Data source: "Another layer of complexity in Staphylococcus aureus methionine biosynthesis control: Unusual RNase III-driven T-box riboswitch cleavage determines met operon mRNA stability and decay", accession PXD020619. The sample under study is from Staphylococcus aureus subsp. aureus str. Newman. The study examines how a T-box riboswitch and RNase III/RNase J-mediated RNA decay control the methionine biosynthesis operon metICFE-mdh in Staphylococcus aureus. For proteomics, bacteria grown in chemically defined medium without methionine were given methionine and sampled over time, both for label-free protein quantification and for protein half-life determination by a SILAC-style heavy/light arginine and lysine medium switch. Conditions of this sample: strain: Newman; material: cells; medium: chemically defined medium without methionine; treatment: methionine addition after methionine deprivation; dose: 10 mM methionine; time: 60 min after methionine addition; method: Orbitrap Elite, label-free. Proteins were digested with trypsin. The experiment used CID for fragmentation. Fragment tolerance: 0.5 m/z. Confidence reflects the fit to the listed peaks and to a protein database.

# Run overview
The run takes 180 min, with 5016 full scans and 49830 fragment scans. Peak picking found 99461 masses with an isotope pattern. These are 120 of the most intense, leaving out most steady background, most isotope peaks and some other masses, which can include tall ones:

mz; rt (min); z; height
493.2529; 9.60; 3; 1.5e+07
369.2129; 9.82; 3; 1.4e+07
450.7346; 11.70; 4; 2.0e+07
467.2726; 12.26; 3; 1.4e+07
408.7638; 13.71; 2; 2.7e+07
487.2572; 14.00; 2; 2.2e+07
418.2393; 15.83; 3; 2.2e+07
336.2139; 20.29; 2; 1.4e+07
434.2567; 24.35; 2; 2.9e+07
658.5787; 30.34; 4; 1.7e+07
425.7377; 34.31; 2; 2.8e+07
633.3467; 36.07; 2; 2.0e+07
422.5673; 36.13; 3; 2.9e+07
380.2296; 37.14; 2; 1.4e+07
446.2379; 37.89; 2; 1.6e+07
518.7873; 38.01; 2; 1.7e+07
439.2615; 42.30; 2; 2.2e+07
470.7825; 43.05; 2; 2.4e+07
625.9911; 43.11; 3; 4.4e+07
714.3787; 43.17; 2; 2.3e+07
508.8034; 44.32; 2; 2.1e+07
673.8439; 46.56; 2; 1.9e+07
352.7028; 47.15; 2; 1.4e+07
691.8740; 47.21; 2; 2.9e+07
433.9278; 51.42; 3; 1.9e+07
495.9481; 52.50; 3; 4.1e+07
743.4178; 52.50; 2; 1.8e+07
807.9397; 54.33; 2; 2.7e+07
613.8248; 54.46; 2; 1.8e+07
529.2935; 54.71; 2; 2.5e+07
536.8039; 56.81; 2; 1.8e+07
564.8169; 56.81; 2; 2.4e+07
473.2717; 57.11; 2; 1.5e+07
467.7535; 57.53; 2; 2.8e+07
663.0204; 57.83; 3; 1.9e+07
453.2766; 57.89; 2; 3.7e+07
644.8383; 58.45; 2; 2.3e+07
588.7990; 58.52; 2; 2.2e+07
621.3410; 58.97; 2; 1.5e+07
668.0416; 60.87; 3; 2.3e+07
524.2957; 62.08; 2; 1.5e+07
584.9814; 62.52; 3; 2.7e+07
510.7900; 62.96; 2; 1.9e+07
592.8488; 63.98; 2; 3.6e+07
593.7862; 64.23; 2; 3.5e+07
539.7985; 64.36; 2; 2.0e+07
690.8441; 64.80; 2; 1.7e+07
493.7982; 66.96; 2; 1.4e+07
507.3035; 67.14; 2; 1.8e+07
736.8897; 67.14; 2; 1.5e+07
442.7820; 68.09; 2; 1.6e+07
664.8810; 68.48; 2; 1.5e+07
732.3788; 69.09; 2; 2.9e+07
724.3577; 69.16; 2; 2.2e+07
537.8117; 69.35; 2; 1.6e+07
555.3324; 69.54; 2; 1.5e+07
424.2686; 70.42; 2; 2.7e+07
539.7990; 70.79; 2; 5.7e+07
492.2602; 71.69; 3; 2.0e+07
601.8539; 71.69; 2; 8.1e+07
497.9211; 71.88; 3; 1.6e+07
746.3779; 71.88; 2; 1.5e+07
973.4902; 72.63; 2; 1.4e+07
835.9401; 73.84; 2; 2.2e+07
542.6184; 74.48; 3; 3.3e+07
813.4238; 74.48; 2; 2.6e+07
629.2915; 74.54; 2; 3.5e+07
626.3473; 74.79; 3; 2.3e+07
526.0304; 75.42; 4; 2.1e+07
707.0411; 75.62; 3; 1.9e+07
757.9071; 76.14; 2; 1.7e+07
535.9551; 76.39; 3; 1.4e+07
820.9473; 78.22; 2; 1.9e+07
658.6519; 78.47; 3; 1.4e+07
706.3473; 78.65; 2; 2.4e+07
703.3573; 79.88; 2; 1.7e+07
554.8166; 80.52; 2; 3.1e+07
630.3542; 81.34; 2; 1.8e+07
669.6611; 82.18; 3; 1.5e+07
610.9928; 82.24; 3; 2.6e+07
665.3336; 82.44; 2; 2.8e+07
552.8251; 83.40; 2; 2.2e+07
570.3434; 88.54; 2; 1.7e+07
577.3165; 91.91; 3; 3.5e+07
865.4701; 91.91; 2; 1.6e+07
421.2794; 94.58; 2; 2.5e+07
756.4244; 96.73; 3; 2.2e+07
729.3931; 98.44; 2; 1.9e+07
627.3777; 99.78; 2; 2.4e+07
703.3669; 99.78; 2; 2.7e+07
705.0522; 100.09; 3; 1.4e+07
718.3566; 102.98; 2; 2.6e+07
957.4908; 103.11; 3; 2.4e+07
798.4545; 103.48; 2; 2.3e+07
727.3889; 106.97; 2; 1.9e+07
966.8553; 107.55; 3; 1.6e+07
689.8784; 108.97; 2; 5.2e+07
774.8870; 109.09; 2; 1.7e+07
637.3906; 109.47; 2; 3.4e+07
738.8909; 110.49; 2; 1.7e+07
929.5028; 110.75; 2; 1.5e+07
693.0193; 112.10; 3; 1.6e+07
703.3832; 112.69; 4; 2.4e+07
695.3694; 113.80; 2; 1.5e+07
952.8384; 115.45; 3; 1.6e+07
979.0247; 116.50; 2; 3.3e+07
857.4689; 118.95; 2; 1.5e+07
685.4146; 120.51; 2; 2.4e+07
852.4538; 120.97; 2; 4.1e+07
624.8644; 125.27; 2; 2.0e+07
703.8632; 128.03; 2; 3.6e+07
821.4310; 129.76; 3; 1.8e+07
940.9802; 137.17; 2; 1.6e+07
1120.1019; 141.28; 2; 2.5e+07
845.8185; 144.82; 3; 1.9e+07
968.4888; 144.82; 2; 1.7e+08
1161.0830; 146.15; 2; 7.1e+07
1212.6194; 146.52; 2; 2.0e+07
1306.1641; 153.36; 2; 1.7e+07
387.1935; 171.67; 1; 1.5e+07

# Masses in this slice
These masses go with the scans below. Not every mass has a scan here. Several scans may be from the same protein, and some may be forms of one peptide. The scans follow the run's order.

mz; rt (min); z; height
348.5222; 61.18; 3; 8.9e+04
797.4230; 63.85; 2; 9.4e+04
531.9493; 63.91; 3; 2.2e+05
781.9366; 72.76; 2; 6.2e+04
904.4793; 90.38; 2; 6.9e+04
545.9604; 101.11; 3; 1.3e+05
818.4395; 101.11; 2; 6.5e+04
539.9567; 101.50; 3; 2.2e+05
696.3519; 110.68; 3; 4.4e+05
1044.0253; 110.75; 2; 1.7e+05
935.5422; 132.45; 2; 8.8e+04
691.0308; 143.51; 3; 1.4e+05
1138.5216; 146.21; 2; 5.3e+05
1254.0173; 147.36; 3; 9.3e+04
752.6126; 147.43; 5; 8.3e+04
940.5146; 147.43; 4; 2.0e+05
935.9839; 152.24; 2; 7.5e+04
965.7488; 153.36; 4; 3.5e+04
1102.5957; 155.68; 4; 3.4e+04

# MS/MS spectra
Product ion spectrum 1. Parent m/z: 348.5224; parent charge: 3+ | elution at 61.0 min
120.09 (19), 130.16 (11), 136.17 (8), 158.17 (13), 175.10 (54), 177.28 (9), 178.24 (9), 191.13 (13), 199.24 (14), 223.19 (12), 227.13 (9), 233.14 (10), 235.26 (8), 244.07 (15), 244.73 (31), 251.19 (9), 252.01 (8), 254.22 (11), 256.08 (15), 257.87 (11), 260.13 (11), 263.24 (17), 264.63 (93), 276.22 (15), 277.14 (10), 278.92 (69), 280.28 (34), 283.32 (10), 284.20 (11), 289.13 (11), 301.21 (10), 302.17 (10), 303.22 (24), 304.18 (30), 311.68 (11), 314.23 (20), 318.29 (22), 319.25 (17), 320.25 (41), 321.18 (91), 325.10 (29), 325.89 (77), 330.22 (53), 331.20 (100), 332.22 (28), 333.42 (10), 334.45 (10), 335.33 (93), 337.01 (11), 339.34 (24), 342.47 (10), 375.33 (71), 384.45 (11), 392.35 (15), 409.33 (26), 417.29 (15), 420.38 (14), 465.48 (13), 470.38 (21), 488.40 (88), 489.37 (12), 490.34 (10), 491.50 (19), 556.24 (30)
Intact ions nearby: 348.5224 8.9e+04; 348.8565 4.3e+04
Fragment assignments: 260.13: y(2) +LK, 375.33: y(3) +D, 488.40: y(4) +L, 244.73: y(4)++, 318.29: y(5)++ +F, 409.33: b(4), 556.24: b(5) +F, 278.92: b(5)++, 335.33: b(6)++ +L, 120.09: Imm-F, 489.37: y(4) 13C
Leading candidate: GHDVFLDLK 0.80; anything else 0.20

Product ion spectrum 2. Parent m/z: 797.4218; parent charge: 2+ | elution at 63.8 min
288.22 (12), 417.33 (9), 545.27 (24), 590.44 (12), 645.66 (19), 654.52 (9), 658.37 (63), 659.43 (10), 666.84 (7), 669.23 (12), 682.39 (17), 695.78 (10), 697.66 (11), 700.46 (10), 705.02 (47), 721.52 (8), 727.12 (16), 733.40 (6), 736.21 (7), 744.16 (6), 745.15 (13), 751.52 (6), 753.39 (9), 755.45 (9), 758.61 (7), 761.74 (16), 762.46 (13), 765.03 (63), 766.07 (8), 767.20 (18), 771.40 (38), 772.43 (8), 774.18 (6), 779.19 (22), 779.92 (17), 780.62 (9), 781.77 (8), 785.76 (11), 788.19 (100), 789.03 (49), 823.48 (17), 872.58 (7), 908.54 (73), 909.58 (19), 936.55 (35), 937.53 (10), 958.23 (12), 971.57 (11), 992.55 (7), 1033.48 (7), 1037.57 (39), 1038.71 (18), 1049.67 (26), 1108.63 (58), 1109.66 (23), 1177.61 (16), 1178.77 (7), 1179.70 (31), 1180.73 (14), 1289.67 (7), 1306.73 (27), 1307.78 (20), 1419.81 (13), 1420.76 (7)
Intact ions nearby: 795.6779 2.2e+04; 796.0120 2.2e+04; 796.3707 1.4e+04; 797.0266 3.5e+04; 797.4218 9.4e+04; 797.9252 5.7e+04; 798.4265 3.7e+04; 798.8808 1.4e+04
Fragment assignments: 288.22: y(2) +IR, 417.33: y(3) +E, 545.27: y(4) +Q, 658.37: y(5) +L, 771.40: y(6) +I, 908.54: y(7) +H, 1037.57: y(8) +E, 1108.63: y(9) +A, 1179.70: y(10) +A, 590.44: y(10)++, 654.52: y(11)++ +Q, 705.02: y(12)++ +T, 823.48: b(8), 936.55: b(9) +I, 1049.67: b(10) +L, 1177.61: b(11) +Q, 1306.73: b(12) +E, 1419.81: b(13) +I, 669.23: b(7)-NH3, 788.19: p-H2O++, 659.43: y(5) 13C, 772.43: y(6) 13C, 909.58: y(7) 13C, 937.53: b(9) 13C, 1038.71: y(8) 13C, 1109.66: y(9) 13C, 1178.77: b(11) 13C, 1180.73: y(10) 13C, 1420.76: b(13) 13C
Leading candidate: ANTQAAEHILQEIR 0.99

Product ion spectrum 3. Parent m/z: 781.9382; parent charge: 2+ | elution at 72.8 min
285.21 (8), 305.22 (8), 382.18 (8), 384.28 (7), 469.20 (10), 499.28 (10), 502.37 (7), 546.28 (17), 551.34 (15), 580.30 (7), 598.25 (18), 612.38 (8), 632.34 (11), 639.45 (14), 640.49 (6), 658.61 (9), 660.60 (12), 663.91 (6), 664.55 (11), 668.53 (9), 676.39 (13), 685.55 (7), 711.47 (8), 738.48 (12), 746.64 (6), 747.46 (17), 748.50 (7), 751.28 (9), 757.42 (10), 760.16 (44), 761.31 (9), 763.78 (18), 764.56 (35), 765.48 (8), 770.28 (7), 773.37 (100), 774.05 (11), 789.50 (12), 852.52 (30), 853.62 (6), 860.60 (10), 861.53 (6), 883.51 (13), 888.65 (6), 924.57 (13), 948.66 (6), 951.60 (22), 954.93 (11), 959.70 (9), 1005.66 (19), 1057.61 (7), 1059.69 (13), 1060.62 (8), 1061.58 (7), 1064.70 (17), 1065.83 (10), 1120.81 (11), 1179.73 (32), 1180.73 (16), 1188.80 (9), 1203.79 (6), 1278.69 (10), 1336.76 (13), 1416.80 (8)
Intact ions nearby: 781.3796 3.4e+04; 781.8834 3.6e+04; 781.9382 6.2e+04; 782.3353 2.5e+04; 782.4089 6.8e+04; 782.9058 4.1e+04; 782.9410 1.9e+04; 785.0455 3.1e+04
Fragment assignments: 502.37: y(6), 639.45: y(7) +H, 738.48: y(8) +V, 852.52: y(9) +N, 951.60: y(10) +V, 1064.70: y(11) +L, 1179.73: y(12) +D, 1278.69: y(13) +V, 285.21: b(2) +[Carbamidomethyl]-LN, 384.28: b(3) +V, 499.28: b(4) +D, 612.38: b(5) +L, 711.47: b(6) +V, 924.57: b(8) +NV, 1061.58: b(9) +H, 1203.79: b(11) +AA, 1416.80: b(14) +GGV, 773.37: p-H2O++, 640.49: y(7) 13C, 853.62: y(9) 13C, 1065.83: y(11) 13C, 1180.73: y(12) 13C
Leading candidate: [Carbamidomethyl]-LNVDLVNVHAAGGVK 0.65; anything else 0.35

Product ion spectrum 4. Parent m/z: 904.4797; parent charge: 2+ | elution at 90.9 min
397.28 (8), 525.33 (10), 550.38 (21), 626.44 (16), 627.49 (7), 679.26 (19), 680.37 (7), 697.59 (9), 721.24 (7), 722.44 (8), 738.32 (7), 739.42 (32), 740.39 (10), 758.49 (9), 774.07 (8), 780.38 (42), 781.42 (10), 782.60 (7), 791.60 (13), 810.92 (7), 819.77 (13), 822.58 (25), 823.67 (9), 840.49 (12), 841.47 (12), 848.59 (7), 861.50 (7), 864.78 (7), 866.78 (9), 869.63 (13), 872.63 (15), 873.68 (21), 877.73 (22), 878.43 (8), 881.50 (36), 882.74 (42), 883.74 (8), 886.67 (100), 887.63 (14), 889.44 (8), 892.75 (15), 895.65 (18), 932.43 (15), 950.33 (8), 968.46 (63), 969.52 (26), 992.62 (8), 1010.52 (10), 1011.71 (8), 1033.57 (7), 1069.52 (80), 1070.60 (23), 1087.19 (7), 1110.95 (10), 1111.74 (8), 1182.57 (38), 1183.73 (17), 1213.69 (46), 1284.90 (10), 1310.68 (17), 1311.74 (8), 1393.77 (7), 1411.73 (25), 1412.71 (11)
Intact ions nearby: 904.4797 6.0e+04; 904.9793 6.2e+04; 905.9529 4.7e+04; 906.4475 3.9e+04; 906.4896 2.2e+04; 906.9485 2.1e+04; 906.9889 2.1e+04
Fragment assignments: 550.38: y(4), 679.26: y(5) +E, 780.38: y(6) +T, 881.50: y(7) +T, 968.46: y(8) +S, 1069.52: y(9) +T, 1182.57: y(10) +L, 1310.68: y(11) +Q, 1411.73: y(12) +T, 791.60: y(14)++ +AV, 397.28: b(4), 626.44: b(6) +TQ, 739.42: b(7) +L, 840.49: b(8) +T, 950.33: y(8)-H2O, 1393.77: y(12)-H2O, 722.44: b(7)-NH3, 822.58: b(8)-H2O, 1010.52: b(10)-H2O, 895.65: p-H2O++, 627.49: b(6) 13C, 680.37: y(5) 13C, 740.39: b(7) 13C, 781.42: y(6) 13C, 823.67: b(8)-H2O 13C, 969.52: y(8) 13C, 1070.60: y(9) 13C, 1183.73: y(10) 13C, 1311.74: y(11) 13C, 1412.71: y(12) 13C
Leading candidate: IIAVTQLTSTTEDM[Oxidation]LR 0.99

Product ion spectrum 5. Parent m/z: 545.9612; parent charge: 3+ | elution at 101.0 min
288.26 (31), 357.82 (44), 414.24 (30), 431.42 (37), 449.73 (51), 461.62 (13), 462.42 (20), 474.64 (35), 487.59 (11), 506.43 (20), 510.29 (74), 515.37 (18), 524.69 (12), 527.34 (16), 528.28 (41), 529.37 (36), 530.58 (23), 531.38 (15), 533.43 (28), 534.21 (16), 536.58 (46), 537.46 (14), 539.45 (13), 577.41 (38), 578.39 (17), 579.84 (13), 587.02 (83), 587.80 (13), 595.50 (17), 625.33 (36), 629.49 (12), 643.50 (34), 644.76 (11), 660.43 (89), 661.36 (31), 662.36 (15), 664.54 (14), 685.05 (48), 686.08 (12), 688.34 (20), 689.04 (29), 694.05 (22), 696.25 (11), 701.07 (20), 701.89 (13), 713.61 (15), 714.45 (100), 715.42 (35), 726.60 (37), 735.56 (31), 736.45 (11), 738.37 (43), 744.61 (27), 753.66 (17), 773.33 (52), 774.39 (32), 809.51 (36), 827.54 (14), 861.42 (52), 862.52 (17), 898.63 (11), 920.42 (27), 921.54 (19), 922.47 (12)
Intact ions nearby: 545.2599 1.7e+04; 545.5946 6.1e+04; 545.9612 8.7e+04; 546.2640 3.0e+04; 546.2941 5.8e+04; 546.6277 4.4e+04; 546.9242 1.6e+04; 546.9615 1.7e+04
Fragment assignments: 510.29: y(4), 625.33: y(5) +D, 738.37: y(6) +L, 809.51: y(7) +A, 714.45: b(6), 357.82: b(6)++, 827.54: b(7) +I, 414.24: b(7)++, 898.63: b(8) +A, 449.73: b(8)++, 506.43: b(9)++ +L, 715.42: b(6) 13C
Leading candidate: M[Oxidation]KDLPIIALDFESK 0.99

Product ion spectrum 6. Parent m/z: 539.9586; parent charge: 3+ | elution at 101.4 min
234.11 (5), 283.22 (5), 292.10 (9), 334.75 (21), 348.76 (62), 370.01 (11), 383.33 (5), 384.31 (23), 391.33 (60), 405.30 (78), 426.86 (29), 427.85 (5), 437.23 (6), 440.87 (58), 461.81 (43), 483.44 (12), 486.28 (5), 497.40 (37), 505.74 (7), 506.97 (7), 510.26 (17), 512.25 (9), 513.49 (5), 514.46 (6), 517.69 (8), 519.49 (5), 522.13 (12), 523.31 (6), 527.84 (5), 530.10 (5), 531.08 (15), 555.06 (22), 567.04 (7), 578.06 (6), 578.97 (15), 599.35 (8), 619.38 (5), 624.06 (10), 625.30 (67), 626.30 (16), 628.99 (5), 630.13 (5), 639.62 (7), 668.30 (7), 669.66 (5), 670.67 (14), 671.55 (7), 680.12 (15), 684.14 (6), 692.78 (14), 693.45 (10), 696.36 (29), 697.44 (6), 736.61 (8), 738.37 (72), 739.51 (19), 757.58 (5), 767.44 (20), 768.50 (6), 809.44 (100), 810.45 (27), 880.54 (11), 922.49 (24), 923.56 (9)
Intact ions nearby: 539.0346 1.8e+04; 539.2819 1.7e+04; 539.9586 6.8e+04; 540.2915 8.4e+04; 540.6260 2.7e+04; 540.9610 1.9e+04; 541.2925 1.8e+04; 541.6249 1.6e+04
Relative to scan 5, the neutral mass is about 18.01 Da lighter. Shared peaks include scan 5's y(4), y(5) and y(6). Shifted by that mass, divided by the ion's charge: that scan's b(6) to 696.36, b(6)++ to 348.76, b(8) to 880.54, b(8)++ to 440.87, b(9)++ to 497.40.
Fragment assignments: 234.11: y(2) +SK, 510.26: y(4) +FE, 625.30: y(5) +D, 738.37: y(6) +L, 922.49: y(8) +IA, 461.81: y(8)++, 567.04: y(10)++ +PI, 486.28: b(4), 292.10: b(5)++ +P, 696.36: b(6) +I, 348.76: b(6)++, 880.54: b(8) +IA, 440.87: b(8)++, 497.40: b(9)++ +L, 555.06: b(10)++ +D, 692.78: b(12)++ +FE, 736.61: b(13)++ +S, 619.38: b(11)-H2O++, 405.30: y(7)++ or b(7)++, 809.44: y(7) or b(7), 626.30: y(5) 13C, 697.44: b(6) 13C, 739.51: y(6) 13C, 923.56: y(8) 13C
Leading candidate: M[Oxidation]KD[Dehydrated]LPIIALDFESK 0.85; anything else 0.15

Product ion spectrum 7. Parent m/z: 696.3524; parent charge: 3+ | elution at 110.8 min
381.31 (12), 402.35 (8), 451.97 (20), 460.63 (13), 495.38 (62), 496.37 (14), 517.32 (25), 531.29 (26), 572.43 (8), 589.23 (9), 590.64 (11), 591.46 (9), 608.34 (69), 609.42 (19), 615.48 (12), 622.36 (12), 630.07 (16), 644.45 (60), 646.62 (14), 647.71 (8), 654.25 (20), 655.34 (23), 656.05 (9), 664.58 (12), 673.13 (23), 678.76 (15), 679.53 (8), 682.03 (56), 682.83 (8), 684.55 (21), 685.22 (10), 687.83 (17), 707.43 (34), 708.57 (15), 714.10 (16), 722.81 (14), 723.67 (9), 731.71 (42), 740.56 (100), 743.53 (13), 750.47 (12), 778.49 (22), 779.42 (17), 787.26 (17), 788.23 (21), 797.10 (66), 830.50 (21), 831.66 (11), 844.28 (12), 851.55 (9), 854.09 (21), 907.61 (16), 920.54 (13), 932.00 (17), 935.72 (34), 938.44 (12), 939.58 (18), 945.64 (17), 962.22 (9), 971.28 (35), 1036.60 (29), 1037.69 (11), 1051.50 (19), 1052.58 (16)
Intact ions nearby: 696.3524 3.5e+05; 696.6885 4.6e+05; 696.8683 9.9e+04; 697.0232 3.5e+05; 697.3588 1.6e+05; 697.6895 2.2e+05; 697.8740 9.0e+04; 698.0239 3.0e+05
Fragment assignments: 381.31: y(3) +YAK, 495.38: y(4) +N, 608.34: y(5) +L, 707.43: y(6) +V, 778.49: y(7) +A, 907.61: y(8) +E, 1036.60: y(9) +E, 622.36: b(5), 750.47: b(6) +Q, 938.44: b(8) +TS, 1051.50: b(9) +I, 655.34: b(11)++ +EE, 740.56: b(13)++ +AV, 797.10: b(14)++ +L, 854.09: b(15)++ +N, 935.72: b(16)++ +Y, 971.28: b(17)++ +A, 682.03: b(12)-H2O++, 496.37: y(4) 13C, 609.42: y(5) 13C, 708.57: y(6) 13C, 1037.69: y(9) 13C, 1052.58: b(9) 13C
Leading candidate: HEQNIQTSIEEAVLNYAK 0.99

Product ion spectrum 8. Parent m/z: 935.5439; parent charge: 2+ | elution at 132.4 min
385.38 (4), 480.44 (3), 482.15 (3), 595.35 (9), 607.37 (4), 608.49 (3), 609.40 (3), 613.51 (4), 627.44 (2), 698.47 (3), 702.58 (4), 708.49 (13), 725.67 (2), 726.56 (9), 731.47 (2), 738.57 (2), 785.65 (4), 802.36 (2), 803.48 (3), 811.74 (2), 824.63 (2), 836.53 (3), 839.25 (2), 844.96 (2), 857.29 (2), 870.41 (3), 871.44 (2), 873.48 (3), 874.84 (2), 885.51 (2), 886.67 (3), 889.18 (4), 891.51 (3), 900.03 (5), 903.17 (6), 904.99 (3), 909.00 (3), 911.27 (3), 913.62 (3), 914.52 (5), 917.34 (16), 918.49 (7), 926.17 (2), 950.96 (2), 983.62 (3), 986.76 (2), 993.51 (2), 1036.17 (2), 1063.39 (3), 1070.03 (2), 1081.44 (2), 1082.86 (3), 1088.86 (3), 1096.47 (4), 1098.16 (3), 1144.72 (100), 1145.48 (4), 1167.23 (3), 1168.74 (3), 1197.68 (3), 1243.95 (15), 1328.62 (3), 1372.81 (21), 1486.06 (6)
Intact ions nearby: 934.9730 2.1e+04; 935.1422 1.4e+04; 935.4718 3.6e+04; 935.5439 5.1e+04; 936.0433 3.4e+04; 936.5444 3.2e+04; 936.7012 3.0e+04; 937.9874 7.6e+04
Fragment assignments: 702.58: y(8), 1144.72: y(12), 1243.95: y(13) +V, 1372.81: y(14) +E, 1486.06: y(15) +I, 385.38: b(4), 627.44: b(6) +IE, 726.56: b(7) +V, 1168.74: b(11), 480.44: b(5)-H2O, 609.40: b(6)-H2O, 708.49: b(7)-H2O, 698.47: a(7)
Leading candidate: LIGTIEVPMTLAIVGGGTK 0.90

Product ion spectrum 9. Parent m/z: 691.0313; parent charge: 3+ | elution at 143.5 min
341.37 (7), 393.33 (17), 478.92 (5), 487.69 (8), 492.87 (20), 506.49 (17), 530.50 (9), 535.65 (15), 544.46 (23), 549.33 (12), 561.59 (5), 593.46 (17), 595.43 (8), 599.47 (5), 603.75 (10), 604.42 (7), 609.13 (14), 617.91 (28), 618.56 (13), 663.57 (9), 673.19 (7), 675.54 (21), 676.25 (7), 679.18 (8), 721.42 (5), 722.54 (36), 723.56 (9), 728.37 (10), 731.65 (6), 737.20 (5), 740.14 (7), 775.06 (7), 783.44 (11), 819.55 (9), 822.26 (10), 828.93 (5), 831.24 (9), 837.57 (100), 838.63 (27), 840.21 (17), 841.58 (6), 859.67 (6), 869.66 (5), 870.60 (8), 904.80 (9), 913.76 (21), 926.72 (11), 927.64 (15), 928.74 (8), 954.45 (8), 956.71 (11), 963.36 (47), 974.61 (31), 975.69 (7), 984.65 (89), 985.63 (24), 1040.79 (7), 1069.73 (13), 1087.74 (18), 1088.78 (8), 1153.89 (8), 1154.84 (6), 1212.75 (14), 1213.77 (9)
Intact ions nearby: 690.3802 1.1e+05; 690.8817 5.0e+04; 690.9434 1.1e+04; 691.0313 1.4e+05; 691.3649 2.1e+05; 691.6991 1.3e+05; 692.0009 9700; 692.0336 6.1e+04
Fragment assignments: 393.33: y(3) +FVK, 506.49: y(4) +L, 593.46: y(5) +S, 722.54: y(6) +E, 837.57: y(7) +D, 984.65: y(8) +F, 492.87: y(8)++, 549.33: y(9)++ +L, 1212.75: y(10) +D, 663.57: y(11)++ +L, 737.20: y(12)++ +F, 599.47: b(5), 859.67: b(7) +FL, 974.61: b(8) +D, 1087.74: b(9) +L, 544.46: b(9)++, 617.91: b(10)++ +F, 675.54: b(11)++ +D, 740.14: b(12)++ +E, 783.44: b(13)++ +S, 840.21: b(14)++ +L, 913.76: b(15)++ +F, 963.36: b(16)++ +V, 819.55: y(7)-H2O, 841.58: b(7)-H2O, 478.92: b(8)-H2O++, 1069.73: b(9)-H2O, 535.65: b(9)-H2O++, 609.13: b(10)-H2O++, 831.24: b(14)-H2O++, 904.80: b(15)-H2O++, 723.56: y(6) 13C, 838.63: y(7) 13C, 975.69: b(8) 13C, 985.63: y(8) 13C, 1088.78: b(9) 13C, 1213.77: y(10) 13C
Leading candidate: EKVNQFLDLFDESLFVK 0.99

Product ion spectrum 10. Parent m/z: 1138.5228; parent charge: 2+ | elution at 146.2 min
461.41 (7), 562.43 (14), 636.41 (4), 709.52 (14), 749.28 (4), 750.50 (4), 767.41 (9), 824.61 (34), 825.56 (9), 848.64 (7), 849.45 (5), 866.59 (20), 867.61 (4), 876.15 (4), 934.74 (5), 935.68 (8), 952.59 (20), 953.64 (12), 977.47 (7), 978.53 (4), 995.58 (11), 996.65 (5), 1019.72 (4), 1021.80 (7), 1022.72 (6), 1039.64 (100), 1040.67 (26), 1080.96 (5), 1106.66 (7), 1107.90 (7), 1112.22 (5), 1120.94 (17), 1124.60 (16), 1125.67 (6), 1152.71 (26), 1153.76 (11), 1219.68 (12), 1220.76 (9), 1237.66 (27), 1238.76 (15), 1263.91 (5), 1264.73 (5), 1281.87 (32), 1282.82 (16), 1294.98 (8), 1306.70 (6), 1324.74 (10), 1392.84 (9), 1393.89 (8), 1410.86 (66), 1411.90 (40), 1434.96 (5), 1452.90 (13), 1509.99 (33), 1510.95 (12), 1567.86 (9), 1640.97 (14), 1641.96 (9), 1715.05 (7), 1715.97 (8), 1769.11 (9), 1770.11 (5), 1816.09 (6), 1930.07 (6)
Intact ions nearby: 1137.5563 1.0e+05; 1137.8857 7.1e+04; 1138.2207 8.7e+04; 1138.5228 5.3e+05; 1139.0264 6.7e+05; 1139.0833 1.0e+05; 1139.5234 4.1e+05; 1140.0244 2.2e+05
Fragment assignments: 461.41: y(4), 562.43: y(5) +T, 709.52: y(6) +F, 824.61: y(7) +D, 952.59: y(8) +Q, 1039.64: y(9) +S, 1152.71: y(10) +L, 1281.87: y(11) +E, 1410.86: y(12) +E, 1509.99: y(13) +V, 1640.97: y(14) +M, 1769.11: y(15) +Q, 636.41: b(6), 767.41: b(7) +M, 866.59: b(8) +V, 995.58: b(9) +E, 1124.60: b(10) +E, 1237.66: b(11) +L, 1324.74: b(12) +S, 1452.90: b(13) +Q, 1567.86: b(14) +D, 1715.05: b(15) +F, 1816.09: b(16) +T, 1930.07: b(17) +N, 934.74: y(8)-H2O, 935.68: y(8)-NH3, 1021.80: y(9)-H2O, 1263.91: y(11)-H2O, 1392.84: y(12)-H2O, 876.15: y(15)-H2O++, 1019.72: y(18)-H2O++, 848.64: b(8)-H2O, 977.47: b(9)-H2O, 1106.66: b(10)-H2O, 1219.68: b(11)-H2O, 1306.70: b(12)-H2O, 825.56: y(7) 13C, 867.61: b(8) 13C, 953.64: y(8) 13C, 996.65: b(9) 13C, 1040.67: y(9) 13C, 1125.67: b(10) 13C, 1153.76: y(10) 13C, 1220.76: b(11)-H2O 13C, 1238.76: b(11) 13C, 1282.82: y(11) 13C, 1411.90: y(12) 13C, 1510.95: y(13) 13C, 1641.96: y(14) 13C, 1715.97: b(15) 13C, 1770.11: y(15) 13C
Leading candidate: GYSAEQMVEELSQDFTNISK 0.99

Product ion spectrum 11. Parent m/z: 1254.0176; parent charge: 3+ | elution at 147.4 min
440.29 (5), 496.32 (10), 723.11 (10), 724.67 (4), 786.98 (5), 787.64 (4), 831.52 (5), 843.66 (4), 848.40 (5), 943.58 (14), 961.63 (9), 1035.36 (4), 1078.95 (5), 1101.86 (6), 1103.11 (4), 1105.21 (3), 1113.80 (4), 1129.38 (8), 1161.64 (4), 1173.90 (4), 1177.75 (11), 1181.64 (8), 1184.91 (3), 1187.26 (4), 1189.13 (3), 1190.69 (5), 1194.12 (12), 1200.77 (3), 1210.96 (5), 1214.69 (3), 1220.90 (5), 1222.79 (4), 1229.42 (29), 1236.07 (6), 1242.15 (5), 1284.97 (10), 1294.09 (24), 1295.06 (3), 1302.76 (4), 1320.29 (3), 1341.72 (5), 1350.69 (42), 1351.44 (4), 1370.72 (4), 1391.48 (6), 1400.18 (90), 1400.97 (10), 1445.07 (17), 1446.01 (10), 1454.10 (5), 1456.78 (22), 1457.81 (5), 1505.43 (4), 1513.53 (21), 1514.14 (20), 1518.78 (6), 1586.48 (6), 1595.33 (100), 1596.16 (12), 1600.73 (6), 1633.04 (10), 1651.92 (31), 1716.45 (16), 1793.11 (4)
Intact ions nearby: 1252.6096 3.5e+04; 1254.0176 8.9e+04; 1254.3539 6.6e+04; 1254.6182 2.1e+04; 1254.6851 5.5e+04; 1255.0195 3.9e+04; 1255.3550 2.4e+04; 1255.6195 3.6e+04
Fragment assignments: 496.32: y(4), 724.67: y(6) +ID, 1177.75: y(10), 1445.07: y(13) +PGI, 723.11: y(13)++, 843.66: y(15)++ +IK, 1194.12: y(22)++, 1294.09: y(24)++ +EA, 1350.69: y(25)++ +L, 1400.18: y(26)++ +V, 1456.78: y(27)++ +I, 1514.14: y(28)++ +N, 1595.33: y(29)++ +Y, 1651.92: y(30)++ +I, 1101.86: y(30)+++, 1716.45: y(31)++ +E, 848.40: b(7), 961.63: b(8) +I, 1173.90: b(10) +VL, 1302.76: b(11) +E, 1236.07: b(23)++, 1633.04: b(30)++, 1220.90: y(23)-H2O++, 1391.48: y(26)-H2O++, 1586.48: y(29)-H2O++, 440.29: b(4)-H2O, 831.52: b(7)-NH3, 943.58: b(8)-H2O or y(17)++, 1446.01: y(13) 13C
Leading candidate: EAQEIYNIVLEAETSAIQ[Deamidated]AIKPGIPLKDIDHIAR 0.90

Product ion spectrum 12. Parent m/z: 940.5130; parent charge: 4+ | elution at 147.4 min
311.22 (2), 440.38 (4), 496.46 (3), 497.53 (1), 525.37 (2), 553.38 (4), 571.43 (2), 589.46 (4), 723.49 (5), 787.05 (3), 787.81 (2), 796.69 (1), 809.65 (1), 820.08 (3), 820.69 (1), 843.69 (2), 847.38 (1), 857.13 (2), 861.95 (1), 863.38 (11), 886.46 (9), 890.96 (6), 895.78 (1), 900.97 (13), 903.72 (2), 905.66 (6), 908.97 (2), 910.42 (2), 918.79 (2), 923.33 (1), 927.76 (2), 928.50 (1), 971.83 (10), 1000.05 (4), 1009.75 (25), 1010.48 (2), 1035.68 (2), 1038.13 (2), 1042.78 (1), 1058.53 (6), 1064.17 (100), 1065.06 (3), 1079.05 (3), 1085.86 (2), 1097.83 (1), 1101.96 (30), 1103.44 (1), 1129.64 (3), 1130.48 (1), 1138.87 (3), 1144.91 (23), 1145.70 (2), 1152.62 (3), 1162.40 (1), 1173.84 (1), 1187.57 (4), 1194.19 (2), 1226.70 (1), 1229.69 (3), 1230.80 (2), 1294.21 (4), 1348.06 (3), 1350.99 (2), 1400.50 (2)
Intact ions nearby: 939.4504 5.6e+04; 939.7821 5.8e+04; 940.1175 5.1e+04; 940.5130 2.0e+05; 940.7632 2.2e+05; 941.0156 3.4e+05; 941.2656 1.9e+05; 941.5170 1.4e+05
Fragment assignments: 496.46: y(4), 589.46: y(10)++, 787.05: y(14)++, 843.69: y(15)++ +I, 820.08: y(23)+++, 900.97: y(25)+++ +LE, 571.43: b(5), 311.22: b(3)-H2O, 553.38: b(5)-H2O
Leading candidate: EAQEIYNIVLEAETSAIQAIKPGIPLKDIDHIAR 0.90

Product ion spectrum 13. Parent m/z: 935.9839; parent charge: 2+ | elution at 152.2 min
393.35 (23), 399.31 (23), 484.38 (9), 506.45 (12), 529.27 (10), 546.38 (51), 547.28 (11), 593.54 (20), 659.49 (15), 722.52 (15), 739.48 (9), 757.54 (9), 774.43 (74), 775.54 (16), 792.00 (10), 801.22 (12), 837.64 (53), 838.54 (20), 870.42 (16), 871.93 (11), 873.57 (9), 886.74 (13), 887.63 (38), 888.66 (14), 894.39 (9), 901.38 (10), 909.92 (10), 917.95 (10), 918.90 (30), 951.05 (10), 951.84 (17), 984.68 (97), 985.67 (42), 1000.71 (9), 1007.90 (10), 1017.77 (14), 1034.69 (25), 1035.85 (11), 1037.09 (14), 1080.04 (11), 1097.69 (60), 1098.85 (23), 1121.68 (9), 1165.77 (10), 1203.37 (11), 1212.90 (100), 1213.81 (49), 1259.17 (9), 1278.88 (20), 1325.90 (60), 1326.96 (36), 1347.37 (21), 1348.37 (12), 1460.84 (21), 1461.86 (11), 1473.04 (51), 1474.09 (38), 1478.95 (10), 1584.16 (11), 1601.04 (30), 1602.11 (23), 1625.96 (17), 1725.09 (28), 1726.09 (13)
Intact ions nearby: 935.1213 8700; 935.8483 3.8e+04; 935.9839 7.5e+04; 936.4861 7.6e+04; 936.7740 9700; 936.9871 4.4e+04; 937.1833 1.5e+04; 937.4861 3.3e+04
Compared with scan 9, the neutral mass is about 200.12 Da lighter. Shared peaks include scan 9's y(3), y(4), y(5), y(6), y(7), y(8) and y(10). Shifted by that mass: that scan's b(5) to 399.31 (b(3) here), b(7) to 659.49 (b(5) here), b(8) to 774.43 (b(6) here), b(9) to 887.63 (b(7) here).
Fragment assignments: 393.35: y(3) +FVK, 506.45: y(4) +L, 593.54: y(5) +S, 722.52: y(6) +E, 837.64: y(7) +D, 984.68: y(8) +F, 1097.69: y(9) +L, 1212.90: y(10) +D, 1325.90: y(11) +L, 1473.04: y(12) +F, 1601.04: y(13) +Q, 801.22: y(13)++, 399.31: b(3) +[Carbamidomethyl]-VNQ, 546.38: b(4) +F, 659.49: b(5) +L, 774.43: b(6) +D, 887.63: b(7) +L, 1034.69: b(8) +F, 1278.88: b(10) +DE, 1478.95: b(12) +SL, 1625.96: b(13) +F, 1725.09: b(14) +V, 529.27: b(4)-NH3, 757.54: b(6)-NH3, 1017.77: b(8)-NH3, 1460.84: b(12)-H2O, 547.28: b(4) 13C, 775.54: b(6) 13C, 838.54: y(7) 13C, 888.66: b(7) 13C, 985.67: y(8) 13C, 1035.85: b(8) 13C, 1098.85: y(9) 13C, 1213.81: y(10) 13C, 1326.96: y(11) 13C, 1474.09: y(12) 13C, 1602.11: y(13) 13C, 1726.09: b(14) 13C
Leading candidate: [Carbamidomethyl]-VNQFLDLFDESLFVK 0.50; anything else 0.50

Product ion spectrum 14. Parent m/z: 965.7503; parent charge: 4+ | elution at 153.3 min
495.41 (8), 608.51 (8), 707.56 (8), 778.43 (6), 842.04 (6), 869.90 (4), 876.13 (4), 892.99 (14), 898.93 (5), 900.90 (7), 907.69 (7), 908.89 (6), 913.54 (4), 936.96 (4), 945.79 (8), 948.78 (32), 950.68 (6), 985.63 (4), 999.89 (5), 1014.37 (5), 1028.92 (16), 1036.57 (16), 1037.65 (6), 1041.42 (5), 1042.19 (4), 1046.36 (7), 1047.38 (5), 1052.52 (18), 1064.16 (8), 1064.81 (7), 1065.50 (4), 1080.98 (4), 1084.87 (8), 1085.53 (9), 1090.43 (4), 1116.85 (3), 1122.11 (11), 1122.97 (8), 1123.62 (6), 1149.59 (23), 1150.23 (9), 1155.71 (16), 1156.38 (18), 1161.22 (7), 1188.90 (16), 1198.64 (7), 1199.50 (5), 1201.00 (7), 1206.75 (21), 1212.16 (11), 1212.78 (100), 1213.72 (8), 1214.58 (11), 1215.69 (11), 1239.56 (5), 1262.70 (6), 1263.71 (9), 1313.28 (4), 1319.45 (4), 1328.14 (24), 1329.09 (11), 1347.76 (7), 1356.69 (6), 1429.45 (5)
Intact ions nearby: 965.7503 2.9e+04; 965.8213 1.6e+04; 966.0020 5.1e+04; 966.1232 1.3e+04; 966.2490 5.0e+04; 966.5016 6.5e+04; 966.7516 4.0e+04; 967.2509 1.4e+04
Compared with scan 7, this peptide measures about 1772.94 Da heavier. Shared peaks include that scan's y(4), y(5), y(6), y(7), y(8) and y(9).
Fragment assignments: 495.41: y(4), 608.51: y(5) +L, 707.56: y(6) +V, 778.43: y(7) +A, 907.69: y(8) +E, 1036.57: y(9) +E, 1155.71: y(30)+++, 1212.16: y(32)+++ +AV, 1028.92: b(10), 1084.87: b(19)++, 1149.59: y(10) or y(30)-H2O+++, 1037.65: y(9) 13C
Leading candidate: IIAVTQLTSTTEDMLRHEQNIQTSIEEAVLNYAK 0.90

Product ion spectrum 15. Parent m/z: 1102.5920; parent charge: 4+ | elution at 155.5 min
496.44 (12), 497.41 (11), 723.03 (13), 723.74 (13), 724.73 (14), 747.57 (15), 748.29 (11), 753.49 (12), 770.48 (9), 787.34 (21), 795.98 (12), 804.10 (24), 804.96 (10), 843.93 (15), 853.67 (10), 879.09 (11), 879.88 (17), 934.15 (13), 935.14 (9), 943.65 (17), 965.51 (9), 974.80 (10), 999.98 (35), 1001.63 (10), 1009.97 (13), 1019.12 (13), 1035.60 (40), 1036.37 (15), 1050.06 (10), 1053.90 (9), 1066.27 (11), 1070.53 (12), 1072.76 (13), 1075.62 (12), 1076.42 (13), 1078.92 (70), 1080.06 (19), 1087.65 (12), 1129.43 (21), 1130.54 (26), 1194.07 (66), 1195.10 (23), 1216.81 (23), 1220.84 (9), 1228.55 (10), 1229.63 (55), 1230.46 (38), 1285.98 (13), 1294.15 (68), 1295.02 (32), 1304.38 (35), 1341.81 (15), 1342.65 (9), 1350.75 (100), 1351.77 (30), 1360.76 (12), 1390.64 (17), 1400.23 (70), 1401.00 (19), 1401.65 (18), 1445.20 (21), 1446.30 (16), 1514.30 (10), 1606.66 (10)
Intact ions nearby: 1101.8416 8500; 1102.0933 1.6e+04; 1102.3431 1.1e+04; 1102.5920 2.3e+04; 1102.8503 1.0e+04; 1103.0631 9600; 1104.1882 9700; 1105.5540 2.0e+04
Fragment assignments: 496.44: y(4), 723.03: y(13)++, 879.09: y(16)++ +AIK, 943.65: y(17)++ +Q[Deamidated], 999.98: y(18)++ +I, 1035.60: y(19)++ +A, 1078.92: y(20)++ +S, 1194.07: y(22)++ +ET, 1229.63: y(23)++ +A, 1294.15: y(24)++ +E, 1350.75: y(25)++ +L, 1400.23: y(26)++ +V, 934.15: y(26)+++, 1514.30: y(28)++ +NI, 1606.66: b(14), 804.10: b(14)++, 853.67: b(15)++ +V, 1360.76: b(25)++, 1304.38: b(36)+++, 1009.97: b(18)++ or y(28)+++
Leading candidate: FGEPSKEAQEIYNIVLEAETSAIQ[Deamidated]AIKPGIPLKDIDHIAR selected as M+2 0.90

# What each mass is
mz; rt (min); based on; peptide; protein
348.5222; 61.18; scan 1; GHDVFLDLK (uncertain); pyrF, if the peptide is right
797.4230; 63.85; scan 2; ANTQAAEHILQEIR; mvaA
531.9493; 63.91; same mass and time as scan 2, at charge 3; ANTQAAEHILQEIR; mvaA
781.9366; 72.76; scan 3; [Carbamidomethyl]-LNVDLVNVHAAGGVK (uncertain); pyrF, if the peptide is right
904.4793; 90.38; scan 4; IIAVTQLTSTTEDM[Oxidation]LR; pyrF
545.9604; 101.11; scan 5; M[Oxidation]KDLPIIALDFESK; pyrF
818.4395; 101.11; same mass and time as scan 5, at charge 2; M[Oxidation]KDLPIIALDFESK; pyrF
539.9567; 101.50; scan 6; M[Oxidation]KD[Dehydrated]LPIIALDFESK; pyrF
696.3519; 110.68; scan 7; HEQNIQTSIEEAVLNYAK; pyrF
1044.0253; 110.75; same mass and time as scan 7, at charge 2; HEQNIQTSIEEAVLNYAK; pyrF
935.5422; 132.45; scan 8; LIGTIEVPMTLAIVGGGTK; mvaA
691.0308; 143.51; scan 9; EKVNQFLDLFDESLFVK; pyrF
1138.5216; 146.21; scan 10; GYSAEQMVEELSQDFTNISK; Ferritin/DPS domain-containing protein (A0A0H3KI14)
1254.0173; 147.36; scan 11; EAQEIYNIVLEAETSAIQ[Deamidated]AIKPGIPLKDIDHIAR; SAV1708
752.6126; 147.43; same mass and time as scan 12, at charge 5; EAQEIYNIVLEAETSAIQAIKPGIPLKDIDHIAR; SAV1708
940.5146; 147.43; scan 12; EAQEIYNIVLEAETSAIQAIKPGIPLKDIDHIAR; SAV1708
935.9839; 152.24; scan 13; [Carbamidomethyl]-VNQFLDLFDESLFVK (uncertain); pyrF, if the peptide is right
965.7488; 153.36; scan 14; IIAVTQLTSTTEDMLRHEQNIQTSIEEAVLNYAK; pyrF
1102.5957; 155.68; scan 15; FGEPSKEAQEIYNIVLEAETSAIQ[Deamidated]AIKPGIPLKDIDHIAR selected as M+2; SAV1708

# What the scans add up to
- Scans 2 and 8: 2 peptides of 3-hydroxy-3-methylglutaryl coenzyme A reductase (mvaA, A0A0H3KAM7). These scans cover residues 312-330 and 410-423 of its 425 residues.
- Scans 4, 5, 6, 7, 9 and 14: 5 peptides of Orotidine 5'-phosphate decarboxylase (pyrF, A6QGA5). These scans cover residues 1-31 and 110-143 of its 230 residues. Scans 1, 3 and 13 may belong here too.
- Scans 11, 12 and 15: 2 peptides of Uncharacterized peptidase SAV1708 (SAV1708, Q99TF5). These scans cover residues 233-272 of its 351 residues.